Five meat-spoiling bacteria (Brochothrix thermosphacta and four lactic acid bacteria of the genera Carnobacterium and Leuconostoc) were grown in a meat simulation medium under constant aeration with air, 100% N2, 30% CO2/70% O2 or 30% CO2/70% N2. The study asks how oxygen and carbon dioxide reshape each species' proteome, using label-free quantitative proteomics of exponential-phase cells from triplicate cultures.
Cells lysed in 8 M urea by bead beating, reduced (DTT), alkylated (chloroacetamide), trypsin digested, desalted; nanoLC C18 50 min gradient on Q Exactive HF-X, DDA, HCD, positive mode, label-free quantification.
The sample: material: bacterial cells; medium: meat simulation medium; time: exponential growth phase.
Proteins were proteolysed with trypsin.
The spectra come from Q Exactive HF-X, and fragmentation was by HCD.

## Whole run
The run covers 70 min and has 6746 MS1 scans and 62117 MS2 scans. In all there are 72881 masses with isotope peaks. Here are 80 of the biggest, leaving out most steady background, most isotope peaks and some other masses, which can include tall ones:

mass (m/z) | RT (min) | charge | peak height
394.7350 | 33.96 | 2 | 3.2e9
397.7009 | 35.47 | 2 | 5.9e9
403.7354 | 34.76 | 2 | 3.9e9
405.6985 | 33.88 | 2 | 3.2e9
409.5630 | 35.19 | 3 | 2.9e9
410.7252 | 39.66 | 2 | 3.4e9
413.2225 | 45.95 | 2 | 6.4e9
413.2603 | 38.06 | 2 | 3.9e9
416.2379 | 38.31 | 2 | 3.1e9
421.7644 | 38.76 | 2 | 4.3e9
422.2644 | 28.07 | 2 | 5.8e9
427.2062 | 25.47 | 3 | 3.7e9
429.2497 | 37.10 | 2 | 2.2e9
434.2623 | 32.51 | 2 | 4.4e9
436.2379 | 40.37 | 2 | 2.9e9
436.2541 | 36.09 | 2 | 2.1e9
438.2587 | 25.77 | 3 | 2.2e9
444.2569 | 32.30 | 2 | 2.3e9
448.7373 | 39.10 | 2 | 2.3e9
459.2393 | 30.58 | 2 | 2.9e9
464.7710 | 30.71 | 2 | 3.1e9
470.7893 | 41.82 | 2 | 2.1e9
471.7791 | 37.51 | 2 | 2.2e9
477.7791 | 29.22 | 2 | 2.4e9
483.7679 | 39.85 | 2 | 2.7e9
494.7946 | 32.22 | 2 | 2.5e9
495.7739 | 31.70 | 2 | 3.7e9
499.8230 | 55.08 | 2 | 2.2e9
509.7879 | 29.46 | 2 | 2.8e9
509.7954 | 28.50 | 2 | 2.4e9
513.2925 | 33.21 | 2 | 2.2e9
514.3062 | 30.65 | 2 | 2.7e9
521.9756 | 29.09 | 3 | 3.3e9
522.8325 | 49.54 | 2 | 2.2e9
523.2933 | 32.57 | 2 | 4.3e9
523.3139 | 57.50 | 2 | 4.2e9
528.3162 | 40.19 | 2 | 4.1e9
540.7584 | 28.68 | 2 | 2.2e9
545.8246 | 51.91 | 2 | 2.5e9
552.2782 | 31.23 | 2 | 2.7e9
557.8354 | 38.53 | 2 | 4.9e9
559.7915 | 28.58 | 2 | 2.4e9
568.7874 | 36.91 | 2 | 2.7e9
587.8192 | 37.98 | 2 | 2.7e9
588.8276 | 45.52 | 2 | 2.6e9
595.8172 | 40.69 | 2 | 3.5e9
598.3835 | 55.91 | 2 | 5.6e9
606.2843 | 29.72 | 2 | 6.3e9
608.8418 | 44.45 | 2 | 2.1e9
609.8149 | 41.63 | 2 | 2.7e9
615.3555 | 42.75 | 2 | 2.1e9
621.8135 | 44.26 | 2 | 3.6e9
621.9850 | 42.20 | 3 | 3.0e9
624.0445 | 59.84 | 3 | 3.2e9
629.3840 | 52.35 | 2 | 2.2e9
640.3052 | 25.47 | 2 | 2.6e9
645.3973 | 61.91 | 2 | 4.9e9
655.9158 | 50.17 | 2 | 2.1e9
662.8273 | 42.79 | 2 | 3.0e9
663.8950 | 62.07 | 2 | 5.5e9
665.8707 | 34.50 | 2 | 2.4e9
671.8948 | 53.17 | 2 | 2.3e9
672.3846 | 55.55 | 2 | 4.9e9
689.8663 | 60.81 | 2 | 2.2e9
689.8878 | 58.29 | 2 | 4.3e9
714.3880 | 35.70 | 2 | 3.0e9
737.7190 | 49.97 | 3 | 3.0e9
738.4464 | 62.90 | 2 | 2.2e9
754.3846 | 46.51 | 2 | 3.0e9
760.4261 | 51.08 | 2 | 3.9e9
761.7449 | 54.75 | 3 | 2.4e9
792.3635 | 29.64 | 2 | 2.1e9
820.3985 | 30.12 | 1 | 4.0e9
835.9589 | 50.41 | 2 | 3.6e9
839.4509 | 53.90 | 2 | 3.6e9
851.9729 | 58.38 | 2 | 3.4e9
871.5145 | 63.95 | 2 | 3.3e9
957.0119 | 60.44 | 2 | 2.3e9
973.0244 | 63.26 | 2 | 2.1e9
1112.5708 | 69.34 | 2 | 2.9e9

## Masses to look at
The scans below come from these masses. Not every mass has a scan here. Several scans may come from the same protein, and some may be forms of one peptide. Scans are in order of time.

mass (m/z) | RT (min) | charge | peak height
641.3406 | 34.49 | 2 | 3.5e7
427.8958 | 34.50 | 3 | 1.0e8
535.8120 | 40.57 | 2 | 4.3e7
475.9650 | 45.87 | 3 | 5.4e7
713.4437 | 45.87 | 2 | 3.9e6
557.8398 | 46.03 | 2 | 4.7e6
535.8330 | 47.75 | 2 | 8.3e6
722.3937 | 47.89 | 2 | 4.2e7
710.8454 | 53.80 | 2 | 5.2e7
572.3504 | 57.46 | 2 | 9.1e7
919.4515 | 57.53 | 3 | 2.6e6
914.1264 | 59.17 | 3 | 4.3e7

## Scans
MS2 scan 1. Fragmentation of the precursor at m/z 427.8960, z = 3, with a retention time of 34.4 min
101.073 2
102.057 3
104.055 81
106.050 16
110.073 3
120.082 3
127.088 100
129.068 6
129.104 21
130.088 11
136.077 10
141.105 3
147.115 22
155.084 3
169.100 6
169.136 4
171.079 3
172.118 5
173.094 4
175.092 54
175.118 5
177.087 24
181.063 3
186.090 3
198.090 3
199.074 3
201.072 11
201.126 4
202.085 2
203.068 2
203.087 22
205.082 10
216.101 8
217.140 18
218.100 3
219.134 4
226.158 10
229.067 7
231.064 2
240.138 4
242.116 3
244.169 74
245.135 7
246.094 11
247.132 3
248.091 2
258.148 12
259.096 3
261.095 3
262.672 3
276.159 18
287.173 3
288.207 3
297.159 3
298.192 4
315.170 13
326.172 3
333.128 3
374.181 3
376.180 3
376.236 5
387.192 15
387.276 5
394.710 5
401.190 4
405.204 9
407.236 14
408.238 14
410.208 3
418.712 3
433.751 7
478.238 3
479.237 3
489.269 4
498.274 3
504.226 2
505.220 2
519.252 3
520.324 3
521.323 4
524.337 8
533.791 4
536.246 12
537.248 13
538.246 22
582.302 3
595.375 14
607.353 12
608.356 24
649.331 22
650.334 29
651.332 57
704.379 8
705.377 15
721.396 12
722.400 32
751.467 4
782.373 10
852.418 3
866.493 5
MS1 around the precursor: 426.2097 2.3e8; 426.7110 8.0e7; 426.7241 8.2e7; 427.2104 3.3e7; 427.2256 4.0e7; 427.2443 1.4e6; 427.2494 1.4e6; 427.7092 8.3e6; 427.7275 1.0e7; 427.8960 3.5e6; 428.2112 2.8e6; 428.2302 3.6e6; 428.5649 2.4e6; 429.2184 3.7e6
Top hit: TNAEDGVAHVIR 0.90
Protein: Sugar-phosphatase (CKN69_08845, A0A7Z8CZP3)
Matched peaks:
| m/z | ion |
|---|---|
| 102.057 | E immonium |
| 110.073 | H immonium |
| 175.118 | y1 |
| 198.090 | b2-H2O |
| 199.074 | b2-NH3 |
| 216.101 | b2 |
| 262.672 | y4^2+ |
| 288.207 | y2 |
| 298.192 | y5^2+ |
| 376.236 | y7^2+ |
| 387.276 | y3 |
| 433.751 | y8^2+ |
| 489.269 | y9-H2O^2+ |
| 498.274 | y9^2+ |
| 524.337 | y4 |
| 533.791 | y10^2+ |
| 582.302 | y11-NH3^2+ |
| 595.375 | y5 |
| 751.467 | y7 |
| 866.493 | y8 |

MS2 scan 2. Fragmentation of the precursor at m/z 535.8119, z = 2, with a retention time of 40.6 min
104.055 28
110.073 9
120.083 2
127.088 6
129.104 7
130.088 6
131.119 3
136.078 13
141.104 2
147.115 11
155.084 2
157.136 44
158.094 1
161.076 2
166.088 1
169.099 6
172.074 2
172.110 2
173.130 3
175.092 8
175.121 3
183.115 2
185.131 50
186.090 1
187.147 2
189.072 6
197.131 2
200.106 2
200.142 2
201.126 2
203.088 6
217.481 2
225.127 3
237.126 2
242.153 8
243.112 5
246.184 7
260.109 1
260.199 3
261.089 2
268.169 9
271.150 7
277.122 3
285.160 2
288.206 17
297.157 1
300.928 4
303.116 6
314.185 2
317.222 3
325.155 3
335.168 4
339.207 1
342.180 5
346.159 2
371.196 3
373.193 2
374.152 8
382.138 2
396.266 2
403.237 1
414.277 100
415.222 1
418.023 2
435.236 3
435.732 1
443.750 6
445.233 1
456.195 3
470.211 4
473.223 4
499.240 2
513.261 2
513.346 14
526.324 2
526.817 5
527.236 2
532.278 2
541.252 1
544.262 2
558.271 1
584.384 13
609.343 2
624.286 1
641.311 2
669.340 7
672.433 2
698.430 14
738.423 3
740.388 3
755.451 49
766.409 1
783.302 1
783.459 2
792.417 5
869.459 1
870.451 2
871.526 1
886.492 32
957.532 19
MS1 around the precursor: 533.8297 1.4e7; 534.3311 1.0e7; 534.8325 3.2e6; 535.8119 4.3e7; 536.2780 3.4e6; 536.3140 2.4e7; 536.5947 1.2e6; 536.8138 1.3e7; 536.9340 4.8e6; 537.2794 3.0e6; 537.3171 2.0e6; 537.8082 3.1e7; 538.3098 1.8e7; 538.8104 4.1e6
Top hit: IAMGNAVPAVK 0.99
Protein: Sugar-phosphatase (CKN69_08845, A0A7Z8CZP3)
Matched peaks:
| m/z | ion |
|---|---|
| 104.055 | M immonium |
| 129.104 | y1-H2O |
| 130.088 | y1-NH3 |
| 141.104 | internal-PA-CO |
| 147.115 | y1 |
| 157.136 | a2 |
| 158.094 | internal-NA-CO |
| 161.076 | internal-MG-CO |
| 169.099 | internal-PA |
| 172.074 | internal-GN |
| 175.092 | internal-AM-CO |
| 185.131 | b2 |
| 186.090 | internal-NA |
| 189.072 | internal-MG |
| 197.131 | internal-VP |
| 203.088 | internal-AM |
| 243.112 | internal-GNA |
| 246.184 | y2 |
| 260.109 | internal-AMG |
| 268.169 | internal-AVP |
| 285.160 | internal-NAV |
| 303.116 | internal-MGN |
| 317.222 | y3 |
| 339.207 | internal-AVPA |
| 342.180 | internal-GNAV |
| 373.193 | b4 |
| 374.152 | internal-AMGN |
| 396.266 | y4-H2O |
| 414.277 | y4 |
| 435.236 | y9-NH3^2+ |
| 443.750 | y9^2+ |
| 470.211 | b5-NH3 |
| 513.346 | y5 |
| 541.252 | b6-NH3 |
| 584.384 | y6 |
| 698.430 | y7 |
| 738.423 | y8-NH3 |
| 755.451 | y8 |
| 869.459 | y9-NH3 |
| 886.492 | y9 |
| 957.532 | y10 |

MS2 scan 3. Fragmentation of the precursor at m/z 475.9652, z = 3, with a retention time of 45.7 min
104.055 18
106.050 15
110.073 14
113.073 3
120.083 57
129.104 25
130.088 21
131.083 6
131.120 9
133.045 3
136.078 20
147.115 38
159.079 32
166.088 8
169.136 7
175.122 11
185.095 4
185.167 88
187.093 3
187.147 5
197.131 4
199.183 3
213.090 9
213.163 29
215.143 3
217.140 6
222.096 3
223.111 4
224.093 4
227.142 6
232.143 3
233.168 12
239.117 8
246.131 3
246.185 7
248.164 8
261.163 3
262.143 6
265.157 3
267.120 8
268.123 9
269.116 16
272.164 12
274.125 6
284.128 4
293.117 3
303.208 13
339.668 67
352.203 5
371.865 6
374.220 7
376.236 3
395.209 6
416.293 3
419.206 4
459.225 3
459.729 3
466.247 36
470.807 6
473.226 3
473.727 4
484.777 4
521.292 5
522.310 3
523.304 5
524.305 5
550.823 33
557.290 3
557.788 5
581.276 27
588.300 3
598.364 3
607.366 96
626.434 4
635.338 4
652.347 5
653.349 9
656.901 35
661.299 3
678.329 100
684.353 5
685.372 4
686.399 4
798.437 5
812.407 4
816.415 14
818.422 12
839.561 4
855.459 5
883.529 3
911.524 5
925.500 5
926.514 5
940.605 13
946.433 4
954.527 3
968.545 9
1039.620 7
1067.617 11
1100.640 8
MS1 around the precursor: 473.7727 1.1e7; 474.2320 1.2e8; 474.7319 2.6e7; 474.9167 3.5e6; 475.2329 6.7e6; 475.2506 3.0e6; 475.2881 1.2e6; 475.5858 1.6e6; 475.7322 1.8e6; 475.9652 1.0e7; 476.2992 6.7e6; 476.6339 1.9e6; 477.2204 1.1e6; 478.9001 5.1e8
Top hit: IVLC[Carbamidomethyl]TGRPLIGVK 0.99
Protein: Sugar-phosphatase (CKN69_08845, A0A7Z8CZP3)
Matched peaks:
| m/z | ion |
|---|---|
| 129.104 | y1-H2O |
| 130.088 | y1-NH3 |
| 133.045 | C(cam) immonium |
| 147.115 | y1 |
| 185.167 | a2 |
| 213.163 | b2 |
| 246.185 | y2 |
| 303.208 | y3 |
| 416.293 | y4 |
| 470.807 | y9^2+ |
| 550.823 | y10^2+ |
| 598.364 | y11-H2O^2+ |
| 607.366 | y11^2+ |
| 626.434 | y6 |
| 656.901 | y12^2+ |
| 839.561 | y8 |
| 940.605 | y9 |
| 1100.640 | y10 |
Likely also present: FITHLQYFAQR/3 at m/z 475.26, with y1 175.122, b2 261.163, y3 374.220, y4 521.292, y5 684.353, y7 925.500

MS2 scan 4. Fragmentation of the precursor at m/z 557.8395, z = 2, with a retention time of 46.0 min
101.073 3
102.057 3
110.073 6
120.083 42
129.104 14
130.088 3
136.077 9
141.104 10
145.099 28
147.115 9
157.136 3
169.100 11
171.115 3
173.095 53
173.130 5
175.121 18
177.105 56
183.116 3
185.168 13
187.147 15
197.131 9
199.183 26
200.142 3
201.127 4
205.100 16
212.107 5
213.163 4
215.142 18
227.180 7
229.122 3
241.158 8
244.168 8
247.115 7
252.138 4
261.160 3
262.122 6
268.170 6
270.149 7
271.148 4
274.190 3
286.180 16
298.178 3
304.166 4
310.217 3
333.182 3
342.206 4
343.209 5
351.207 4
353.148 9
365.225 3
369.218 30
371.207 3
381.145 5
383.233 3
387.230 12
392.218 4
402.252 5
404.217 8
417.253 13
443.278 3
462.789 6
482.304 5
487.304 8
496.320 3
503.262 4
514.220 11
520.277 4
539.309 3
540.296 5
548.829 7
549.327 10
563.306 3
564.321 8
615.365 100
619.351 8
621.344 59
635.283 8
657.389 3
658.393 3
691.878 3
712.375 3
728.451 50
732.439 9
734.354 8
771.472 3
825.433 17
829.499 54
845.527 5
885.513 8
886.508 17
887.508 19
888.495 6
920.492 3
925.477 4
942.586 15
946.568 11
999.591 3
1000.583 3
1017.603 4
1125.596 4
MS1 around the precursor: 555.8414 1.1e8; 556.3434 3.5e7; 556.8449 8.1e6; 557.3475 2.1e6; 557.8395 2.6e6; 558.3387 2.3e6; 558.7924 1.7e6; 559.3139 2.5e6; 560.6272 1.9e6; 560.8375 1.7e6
Top hit: TALTIGAVNVR 0.99
Protein: DNA alkylation repair protein (CKN69_03290, A0A7Z8D0W5)
Matched peaks:
| m/z | ion |
|---|---|
| 145.099 | a2 |
| 173.095 | b2 |
| 175.121 | y1 |
| 268.170 | b3-H2O |
| 274.190 | y2 |
| 286.180 | b3 |
| 369.218 | b4-H2O |
| 371.207 | y3-NH3 |
| 387.230 | b4 |
| 462.789 | y9-H2O^2+ |
| 482.304 | b5-H2O |
| 487.304 | y4 |
| 548.829 | parent-H2O^2+ |
| 549.327 | parent-NH3^2+ |
| 615.365 | y6 |
| 728.451 | y7 |
| 829.499 | y8 |
| 942.586 | y9 |

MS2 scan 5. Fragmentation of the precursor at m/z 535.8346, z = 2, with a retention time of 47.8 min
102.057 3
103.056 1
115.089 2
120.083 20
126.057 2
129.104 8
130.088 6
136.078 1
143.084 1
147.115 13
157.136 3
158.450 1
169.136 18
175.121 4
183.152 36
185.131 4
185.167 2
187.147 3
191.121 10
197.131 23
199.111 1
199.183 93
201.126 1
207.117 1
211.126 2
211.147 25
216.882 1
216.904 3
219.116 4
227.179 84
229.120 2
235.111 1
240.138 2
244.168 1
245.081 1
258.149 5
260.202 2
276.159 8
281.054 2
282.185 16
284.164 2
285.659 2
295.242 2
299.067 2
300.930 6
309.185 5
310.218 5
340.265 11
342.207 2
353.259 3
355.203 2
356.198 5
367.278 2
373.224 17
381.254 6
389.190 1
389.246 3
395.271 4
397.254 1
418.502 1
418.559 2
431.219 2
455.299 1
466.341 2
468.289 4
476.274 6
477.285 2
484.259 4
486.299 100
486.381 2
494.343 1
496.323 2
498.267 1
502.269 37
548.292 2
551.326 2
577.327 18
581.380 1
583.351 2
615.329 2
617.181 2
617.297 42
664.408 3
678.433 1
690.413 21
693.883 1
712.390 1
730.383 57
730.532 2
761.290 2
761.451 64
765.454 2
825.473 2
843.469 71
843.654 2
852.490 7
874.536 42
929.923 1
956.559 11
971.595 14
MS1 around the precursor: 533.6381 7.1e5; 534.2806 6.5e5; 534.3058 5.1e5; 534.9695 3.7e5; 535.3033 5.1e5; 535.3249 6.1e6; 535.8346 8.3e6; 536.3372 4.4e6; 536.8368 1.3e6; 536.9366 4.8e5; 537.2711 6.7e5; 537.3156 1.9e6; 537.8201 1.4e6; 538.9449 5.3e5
Top hit: VPLAITSIEK 0.99
Protein: DNA alkylation repair protein (CKN69_03290, A0A7Z8D0W5)
Matched peaks:
| m/z | ion |
|---|---|
| 102.057 | E immonium |
| 129.104 | y1-H2O |
| 130.088 | y1-NH3 |
| 147.115 | y1 |
| 169.136 | a2 |
| 197.131 | b2 |
| 258.149 | y2-H2O |
| 276.159 | y2 |
| 282.185 | internal-PLA |
| 310.218 | b3 |
| 353.259 | a4 |
| 381.254 | b4 |
| 389.246 | y3 |
| 395.271 | internal-PLAI |
| 431.219 | internal-TSIE |
| 476.274 | y4 |
| 486.299 | y9^2+ |
| 494.343 | b5 |
| 496.323 | internal-PLAIT |
| 577.327 | y5 |
| 583.351 | internal-PLAITS |
| 664.408 | b7-H2O |
| 690.413 | y6 |
| 761.451 | y7 |
| 874.536 | y8 |
| 971.595 | y9 |
Likely also present: ILILDEPTR/2 at m/z 535.32, with y1 175.121, b2 227.179, b3 340.265, y3 373.224, y4 502.269, y5 617.297, y6 730.383, y7 843.469, y8 956.559

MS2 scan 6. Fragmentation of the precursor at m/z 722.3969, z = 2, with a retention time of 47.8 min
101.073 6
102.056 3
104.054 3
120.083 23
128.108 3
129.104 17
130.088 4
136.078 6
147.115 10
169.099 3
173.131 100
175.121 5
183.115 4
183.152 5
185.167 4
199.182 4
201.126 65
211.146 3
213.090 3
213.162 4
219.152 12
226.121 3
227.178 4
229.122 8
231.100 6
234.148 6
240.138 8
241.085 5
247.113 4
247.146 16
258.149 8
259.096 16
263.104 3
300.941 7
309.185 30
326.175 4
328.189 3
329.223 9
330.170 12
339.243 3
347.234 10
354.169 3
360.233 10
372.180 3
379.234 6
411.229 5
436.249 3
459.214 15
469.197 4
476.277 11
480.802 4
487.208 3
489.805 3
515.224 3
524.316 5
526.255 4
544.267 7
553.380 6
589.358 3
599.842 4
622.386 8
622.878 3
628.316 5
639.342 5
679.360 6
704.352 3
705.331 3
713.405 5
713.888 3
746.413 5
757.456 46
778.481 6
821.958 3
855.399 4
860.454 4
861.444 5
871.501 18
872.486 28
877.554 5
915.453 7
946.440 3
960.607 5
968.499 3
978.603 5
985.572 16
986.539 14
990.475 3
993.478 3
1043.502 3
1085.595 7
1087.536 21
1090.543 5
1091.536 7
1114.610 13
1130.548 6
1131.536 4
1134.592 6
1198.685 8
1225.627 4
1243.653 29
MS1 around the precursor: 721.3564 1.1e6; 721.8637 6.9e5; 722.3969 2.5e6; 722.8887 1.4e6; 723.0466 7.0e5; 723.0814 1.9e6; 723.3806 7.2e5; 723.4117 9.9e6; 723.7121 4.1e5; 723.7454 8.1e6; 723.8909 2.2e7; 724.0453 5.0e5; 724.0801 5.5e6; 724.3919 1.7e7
Top hit: TVEEIDPAIEISK 0.90
Protein: Sugar-phosphatase (CKN69_08845, A0A7Z8CZP3)
Matched peaks:
| m/z | ion |
|---|---|
| 102.056 | E immonium |
| 129.104 | y1-H2O |
| 130.088 | y1-NH3 |
| 147.115 | y1 |
| 169.099 | internal-PA |
| 173.131 | a2 |
| 183.115 | b2-H2O |
| 201.126 | b2 |
| 213.090 | internal-DP |
| 229.122 | internal-VE |
| 231.100 | internal-EE-CO |
| 234.148 | y2 |
| 241.085 | internal-EE-H2O |
| 259.096 | internal-EE |
| 326.175 | internal-IDP |
| 329.223 | y3-H2O |
| 330.170 | b3 |
| 347.234 | y3 |
| 354.169 | internal-EEI-H2O |
| 372.180 | internal-EEI |
| 379.234 | y7^2+ |
| 411.229 | internal-PAIE |
| 459.214 | b4 |
| 476.277 | y4 |
| 487.208 | internal-EEID |
| 524.316 | internal-PAIEI |
| 589.358 | y5 |
| 713.888 | parent-NH3^2+ |
| 757.456 | y7 |
| 872.486 | y8 |
| 968.499 | b9 |
| 985.572 | y9 |
| 1114.610 | y10 |
| 1225.627 | y11-H2O |
| 1243.653 | y11 |
Likely also present: KPITIPAGVTVTENGNDITVK/3 at m/z 723.08, with b3 339.243, b5 553.380, y7 746.413, y8 860.454, y10 1090.543

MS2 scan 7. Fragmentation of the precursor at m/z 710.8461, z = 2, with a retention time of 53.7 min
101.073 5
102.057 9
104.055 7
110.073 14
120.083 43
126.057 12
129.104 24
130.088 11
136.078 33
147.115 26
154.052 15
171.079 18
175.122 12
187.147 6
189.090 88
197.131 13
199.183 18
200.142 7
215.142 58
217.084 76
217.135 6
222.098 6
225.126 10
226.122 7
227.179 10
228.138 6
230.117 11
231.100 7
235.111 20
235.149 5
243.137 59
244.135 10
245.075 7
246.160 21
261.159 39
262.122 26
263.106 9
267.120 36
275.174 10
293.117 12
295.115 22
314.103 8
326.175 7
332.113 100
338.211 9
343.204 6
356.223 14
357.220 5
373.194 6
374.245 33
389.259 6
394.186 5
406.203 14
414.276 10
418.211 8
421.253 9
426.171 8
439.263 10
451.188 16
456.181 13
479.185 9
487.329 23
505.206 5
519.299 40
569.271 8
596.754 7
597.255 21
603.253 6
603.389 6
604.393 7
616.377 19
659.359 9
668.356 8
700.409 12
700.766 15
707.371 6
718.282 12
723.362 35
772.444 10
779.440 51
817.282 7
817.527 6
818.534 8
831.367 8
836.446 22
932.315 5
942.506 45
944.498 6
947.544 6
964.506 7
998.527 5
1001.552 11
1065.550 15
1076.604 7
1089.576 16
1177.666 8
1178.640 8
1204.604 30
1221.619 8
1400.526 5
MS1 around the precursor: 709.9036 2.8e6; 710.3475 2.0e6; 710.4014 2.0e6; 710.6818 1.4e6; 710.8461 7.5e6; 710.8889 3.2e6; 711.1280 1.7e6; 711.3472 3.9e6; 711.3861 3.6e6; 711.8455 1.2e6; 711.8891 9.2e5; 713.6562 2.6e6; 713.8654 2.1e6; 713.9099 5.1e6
Top hit: SEDFYYEILNK 0.99
Protein: Sugar-phosphatase (CKN69_08845, A0A7Z8CZP3)
Matched peaks:
| m/z | ion |
|---|---|
| 102.057 | E immonium |
| 120.083 | F immonium |
| 129.104 | y1-H2O |
| 130.088 | y1-NH3 |
| 136.078 | Y immonium |
| 147.115 | y1 |
| 189.090 | a2 |
| 217.084 | b2 |
| 244.135 | y2-NH3 |
| 261.159 | y2 |
| 314.103 | b3-H2O |
| 332.113 | b3 |
| 357.220 | y3-NH3 |
| 374.245 | y3 |
| 406.203 | internal-YEI |
| 426.171 | internal-DFY |
| 451.188 | a4 |
| 456.181 | internal-YYE |
| 479.185 | b4 |
| 487.329 | y4 |
| 569.271 | internal-YYEI |
| 603.253 | internal-FYYE |
| 616.377 | y5 |
| 779.440 | y6 |
| 942.506 | y7 |
| 1089.576 | y8 |
| 1204.604 | y9 |
Likely also present: ELLTQLGM[Oxidation]PFQK/2 at m/z 710.89, with b2 243.137, y2 275.174, b3 356.223, y4 519.299, y6 723.362, y7 836.446, y8 964.506, y9 1065.550, y10 1178.640

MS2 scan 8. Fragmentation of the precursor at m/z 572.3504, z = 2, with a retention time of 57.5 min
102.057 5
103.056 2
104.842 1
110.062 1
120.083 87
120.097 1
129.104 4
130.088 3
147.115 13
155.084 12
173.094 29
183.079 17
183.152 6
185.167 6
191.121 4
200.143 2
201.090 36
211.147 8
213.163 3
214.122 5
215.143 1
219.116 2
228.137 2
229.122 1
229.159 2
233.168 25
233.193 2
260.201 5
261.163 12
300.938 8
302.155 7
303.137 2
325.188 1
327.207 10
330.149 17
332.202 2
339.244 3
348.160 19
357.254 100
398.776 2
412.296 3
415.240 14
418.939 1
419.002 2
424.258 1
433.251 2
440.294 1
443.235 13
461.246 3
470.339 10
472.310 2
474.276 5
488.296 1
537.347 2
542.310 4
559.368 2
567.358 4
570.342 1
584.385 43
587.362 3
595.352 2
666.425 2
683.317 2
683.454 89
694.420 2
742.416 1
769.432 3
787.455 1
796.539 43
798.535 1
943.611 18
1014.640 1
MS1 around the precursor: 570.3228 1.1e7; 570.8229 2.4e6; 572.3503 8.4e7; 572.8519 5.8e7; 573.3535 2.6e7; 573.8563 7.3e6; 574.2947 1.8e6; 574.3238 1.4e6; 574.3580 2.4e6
Top hit: EAFLVNIPLK 0.99
Protein: Sugar-phosphatase (CKN69_08845, A0A7Z8CZP3)
Matched peaks:
| m/z | ion |
|---|---|
| 102.057 | a1 |
| 120.083 | F immonium |
| 129.104 | y1-H2O |
| 130.088 | y1-NH3 |
| 147.115 | y1 |
| 173.094 | a2 |
| 183.079 | b2-H2O |
| 183.152 | internal-IP-CO |
| 185.167 | internal-LV-CO |
| 191.121 | internal-AF-CO |
| 200.143 | internal-NI-CO |
| 201.090 | b2 |
| 211.147 | internal-IP |
| 213.163 | internal-LV |
| 214.122 | internal-VN |
| 219.116 | internal-AF |
| 228.137 | internal-NI |
| 233.168 | internal-FL-CO |
| 260.201 | y2 |
| 261.163 | internal-FL |
| 327.207 | internal-LVN |
| 330.149 | b3-H2O |
| 332.202 | internal-AFL |
| 339.244 | y3-H2O |
| 348.160 | b3 |
| 357.254 | y3 |
| 398.776 | y7^2+ |
| 424.258 | internal-VNIP |
| 433.251 | a4 |
| 440.294 | internal-LVNI |
| 443.235 | b4-H2O |
| 461.246 | b4 |
| 470.339 | y4 |
| 472.310 | y8^2+ |
| 474.276 | internal-FLVN |
| 567.358 | y5-NH3 |
| 584.385 | y5 |
| 666.425 | y6-NH3 |
| 683.454 | y6 |
| 769.432 | b7-H2O |
| 796.539 | y7 |
| 943.611 | y8 |
| 1014.640 | y9 |

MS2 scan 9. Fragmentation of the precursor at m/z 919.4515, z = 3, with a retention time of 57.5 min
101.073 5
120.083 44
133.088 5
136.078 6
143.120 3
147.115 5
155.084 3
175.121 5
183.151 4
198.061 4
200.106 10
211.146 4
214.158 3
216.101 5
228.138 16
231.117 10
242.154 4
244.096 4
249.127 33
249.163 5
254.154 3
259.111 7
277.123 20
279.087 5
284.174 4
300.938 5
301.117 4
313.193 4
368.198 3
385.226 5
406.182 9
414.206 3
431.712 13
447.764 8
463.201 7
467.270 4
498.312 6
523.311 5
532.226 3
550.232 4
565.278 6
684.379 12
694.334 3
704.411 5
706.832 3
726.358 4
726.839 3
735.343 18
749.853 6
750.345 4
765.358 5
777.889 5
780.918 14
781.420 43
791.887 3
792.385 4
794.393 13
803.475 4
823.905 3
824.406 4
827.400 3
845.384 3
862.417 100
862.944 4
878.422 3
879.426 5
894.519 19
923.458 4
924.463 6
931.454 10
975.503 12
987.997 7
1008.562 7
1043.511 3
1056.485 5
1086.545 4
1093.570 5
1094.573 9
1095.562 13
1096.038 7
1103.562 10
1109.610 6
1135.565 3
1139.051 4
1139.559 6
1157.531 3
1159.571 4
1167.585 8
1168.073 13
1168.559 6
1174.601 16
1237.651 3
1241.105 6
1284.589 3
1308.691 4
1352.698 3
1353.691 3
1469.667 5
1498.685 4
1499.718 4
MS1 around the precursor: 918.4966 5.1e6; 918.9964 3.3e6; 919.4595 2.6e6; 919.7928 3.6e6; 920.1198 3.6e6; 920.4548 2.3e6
Top hit: MM[Oxidation]MIDHPAILDQGIAQIPAEFNER 0.55; or M[Oxidation]MMIDHPAILDQGIAQIPAEFNER 0.30
The site of the modification is ambiguous.
Protein: Sugar-phosphatase (CKN69_08845, A0A7Z8CZP3)
Matched peaks (top candidate):
| m/z | ion |
|---|---|
| 101.073 | Q immonium |
| 120.083 | F immonium |
| 175.121 | y1 |
| 242.154 | internal-GIA |
| 279.087 | b2 |
| 301.117 | internal-DQG |
| 313.193 | internal-IAQ |
| 414.206 | internal-LDQG |
| 431.712 | y7^2+ |
| 463.201 | b8-H2O^2+ |
| 565.278 | y4 |
| 694.334 | y5 |
| 706.832 | b12^2+ |
| 726.839 | b13-NH3^2+ |
| 735.343 | b13^2+ |
| 765.358 | y6 |
| 791.887 | b14^2+ |
| 792.385 | b14^2+ M+1 |
| 794.393 | y14^2+ |
| 827.400 | b15^2+ |
| 845.384 | y7-NH3 |
| 862.417 | y7 |
| 975.503 | y8 |
| 987.997 | b18-NH3^2+ |
| 1056.485 | b9 |
| 1086.545 | y9-NH3 |
| 1103.562 | y9 |
| 1174.601 | y10 |
| 1284.589 | b11 |
| 1469.667 | b13 |

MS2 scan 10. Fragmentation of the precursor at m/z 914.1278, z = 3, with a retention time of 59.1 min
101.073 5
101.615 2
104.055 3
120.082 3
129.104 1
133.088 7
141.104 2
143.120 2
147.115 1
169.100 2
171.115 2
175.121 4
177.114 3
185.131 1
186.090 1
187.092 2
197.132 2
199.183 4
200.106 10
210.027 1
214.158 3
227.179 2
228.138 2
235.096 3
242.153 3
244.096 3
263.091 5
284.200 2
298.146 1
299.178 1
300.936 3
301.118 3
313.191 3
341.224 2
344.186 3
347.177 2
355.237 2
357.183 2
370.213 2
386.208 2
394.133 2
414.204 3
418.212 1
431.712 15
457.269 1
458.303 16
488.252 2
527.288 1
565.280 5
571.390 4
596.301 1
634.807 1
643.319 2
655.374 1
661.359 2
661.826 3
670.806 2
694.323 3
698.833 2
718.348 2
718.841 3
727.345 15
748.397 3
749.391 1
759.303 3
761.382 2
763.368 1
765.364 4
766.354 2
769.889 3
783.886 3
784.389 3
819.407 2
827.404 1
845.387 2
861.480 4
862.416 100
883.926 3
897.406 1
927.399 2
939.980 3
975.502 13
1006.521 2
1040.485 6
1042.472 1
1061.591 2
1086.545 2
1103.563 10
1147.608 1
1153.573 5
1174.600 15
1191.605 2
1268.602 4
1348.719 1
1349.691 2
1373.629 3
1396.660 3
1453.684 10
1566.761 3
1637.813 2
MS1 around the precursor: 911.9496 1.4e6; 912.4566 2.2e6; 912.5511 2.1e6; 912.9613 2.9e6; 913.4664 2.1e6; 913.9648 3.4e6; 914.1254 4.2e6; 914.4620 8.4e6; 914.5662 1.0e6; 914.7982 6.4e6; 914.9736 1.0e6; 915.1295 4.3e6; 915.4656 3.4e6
Top hit: MMMIDHPAILDQGIAQIPAEFNER 0.99
Protein: Sugar-phosphatase (CKN69_08845, A0A7Z8CZP3)
Matched peaks:
| m/z | ion |
|---|---|
| 101.073 | Q immonium |
| 104.055 | M immonium |
| 120.082 | F immonium |
| 141.104 | internal-PA-CO |
| 143.120 | internal-GI-CO |
| 169.100 | internal-PA |
| 171.115 | internal-GI |
| 175.121 | y1 |
| 185.131 | internal-AI |
| 186.090 | internal-QG |
| 199.183 | internal-IL-CO |
| 200.106 | internal-AQ |
| 214.158 | internal-QI-CO |
| 227.179 | internal-IL |
| 235.096 | a2 |
| 242.153 | internal-QI |
| 244.096 | internal-DQ |
| 263.091 | b2 |
| 298.146 | internal-PAE |
| 299.178 | internal-QGI |
| 301.118 | internal-DQG |
| 313.191 | internal-IAQ |
| 357.183 | internal-LDQ |
| 370.213 | internal-QGIA |
| 394.133 | b3 |
| 414.204 | internal-LDQG |
| 418.212 | y3 |
| 431.712 | y7^2+ |
| 488.252 | y8^2+ |
| 565.280 | y4 |
| 634.807 | b11^2+ |
| 694.323 | y5 |
| 698.833 | b12^2+ |
| 727.345 | b13^2+ |
| 759.303 | b6 |
| 765.364 | y6 |
| 783.886 | b14^2+ |
| 784.389 | b14^2+ M+1 |
| 819.407 | b15^2+ |
| 845.387 | y7-NH3 |
| 862.416 | y7 |
| 927.399 | b8 |
| 939.980 | b17^2+ |
| 975.502 | y8 |
| 1040.485 | b9 |
| 1086.545 | y9-NH3 |
| 1103.563 | y9 |
| 1153.573 | b10 |
| 1174.600 | y10 |
| 1268.602 | b11 |
| 1396.660 | b12 |
| 1453.684 | b13 |
| 1566.761 | b14 |
| 1637.813 | b15 |

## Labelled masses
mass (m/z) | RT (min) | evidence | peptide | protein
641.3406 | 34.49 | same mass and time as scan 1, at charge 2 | TNAEDGVAHVIR | Sugar-phosphatase (A0A7Z8CZP3)
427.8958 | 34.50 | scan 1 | TNAEDGVAHVIR | Sugar-phosphatase (A0A7Z8CZP3)
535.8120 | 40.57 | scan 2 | IAMGNAVPAVK | Sugar-phosphatase (A0A7Z8CZP3)
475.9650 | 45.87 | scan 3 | IVLC[Carbamidomethyl]TGRPLIGVK | Sugar-phosphatase (A0A7Z8CZP3)
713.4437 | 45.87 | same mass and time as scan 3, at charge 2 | IVLC[Carbamidomethyl]TGRPLIGVK | Sugar-phosphatase (A0A7Z8CZP3)
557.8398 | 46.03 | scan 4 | TALTIGAVNVR | DNA alkylation repair protein (A0A7Z8D0W5)
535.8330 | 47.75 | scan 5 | VPLAITSIEK | DNA alkylation repair protein (A0A7Z8D0W5)
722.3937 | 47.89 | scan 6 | TVEEIDPAIEISK | Sugar-phosphatase (A0A7Z8CZP3)
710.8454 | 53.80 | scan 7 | SEDFYYEILNK | Sugar-phosphatase (A0A7Z8CZP3)
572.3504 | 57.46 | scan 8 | EAFLVNIPLK | Sugar-phosphatase (A0A7Z8CZP3)
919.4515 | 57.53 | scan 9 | MM[Oxidation]MIDHPAILDQGIAQIPAEFNER (site uncertain) | Sugar-phosphatase (A0A7Z8CZP3)
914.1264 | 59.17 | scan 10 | MMMIDHPAILDQGIAQIPAEFNER | Sugar-phosphatase (A0A7Z8CZP3)

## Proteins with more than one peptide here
- Scans 1, 2, 3, 6, 7, 8, 9 and 10: 7 peptides of Sugar-phosphatase (CKN69_08845, A0A7Z8CZP3). These scans cover residues 39-51, 129-138, 141-177, 183-193, 235-245 and 254-265 of its 270 residues.
- Scans 4 and 5: 2 peptides of DNA alkylation repair protein (CKN69_03290, A0A7Z8D0W5). These scans cover residues 193-203 and 211-220 of its 236 residues.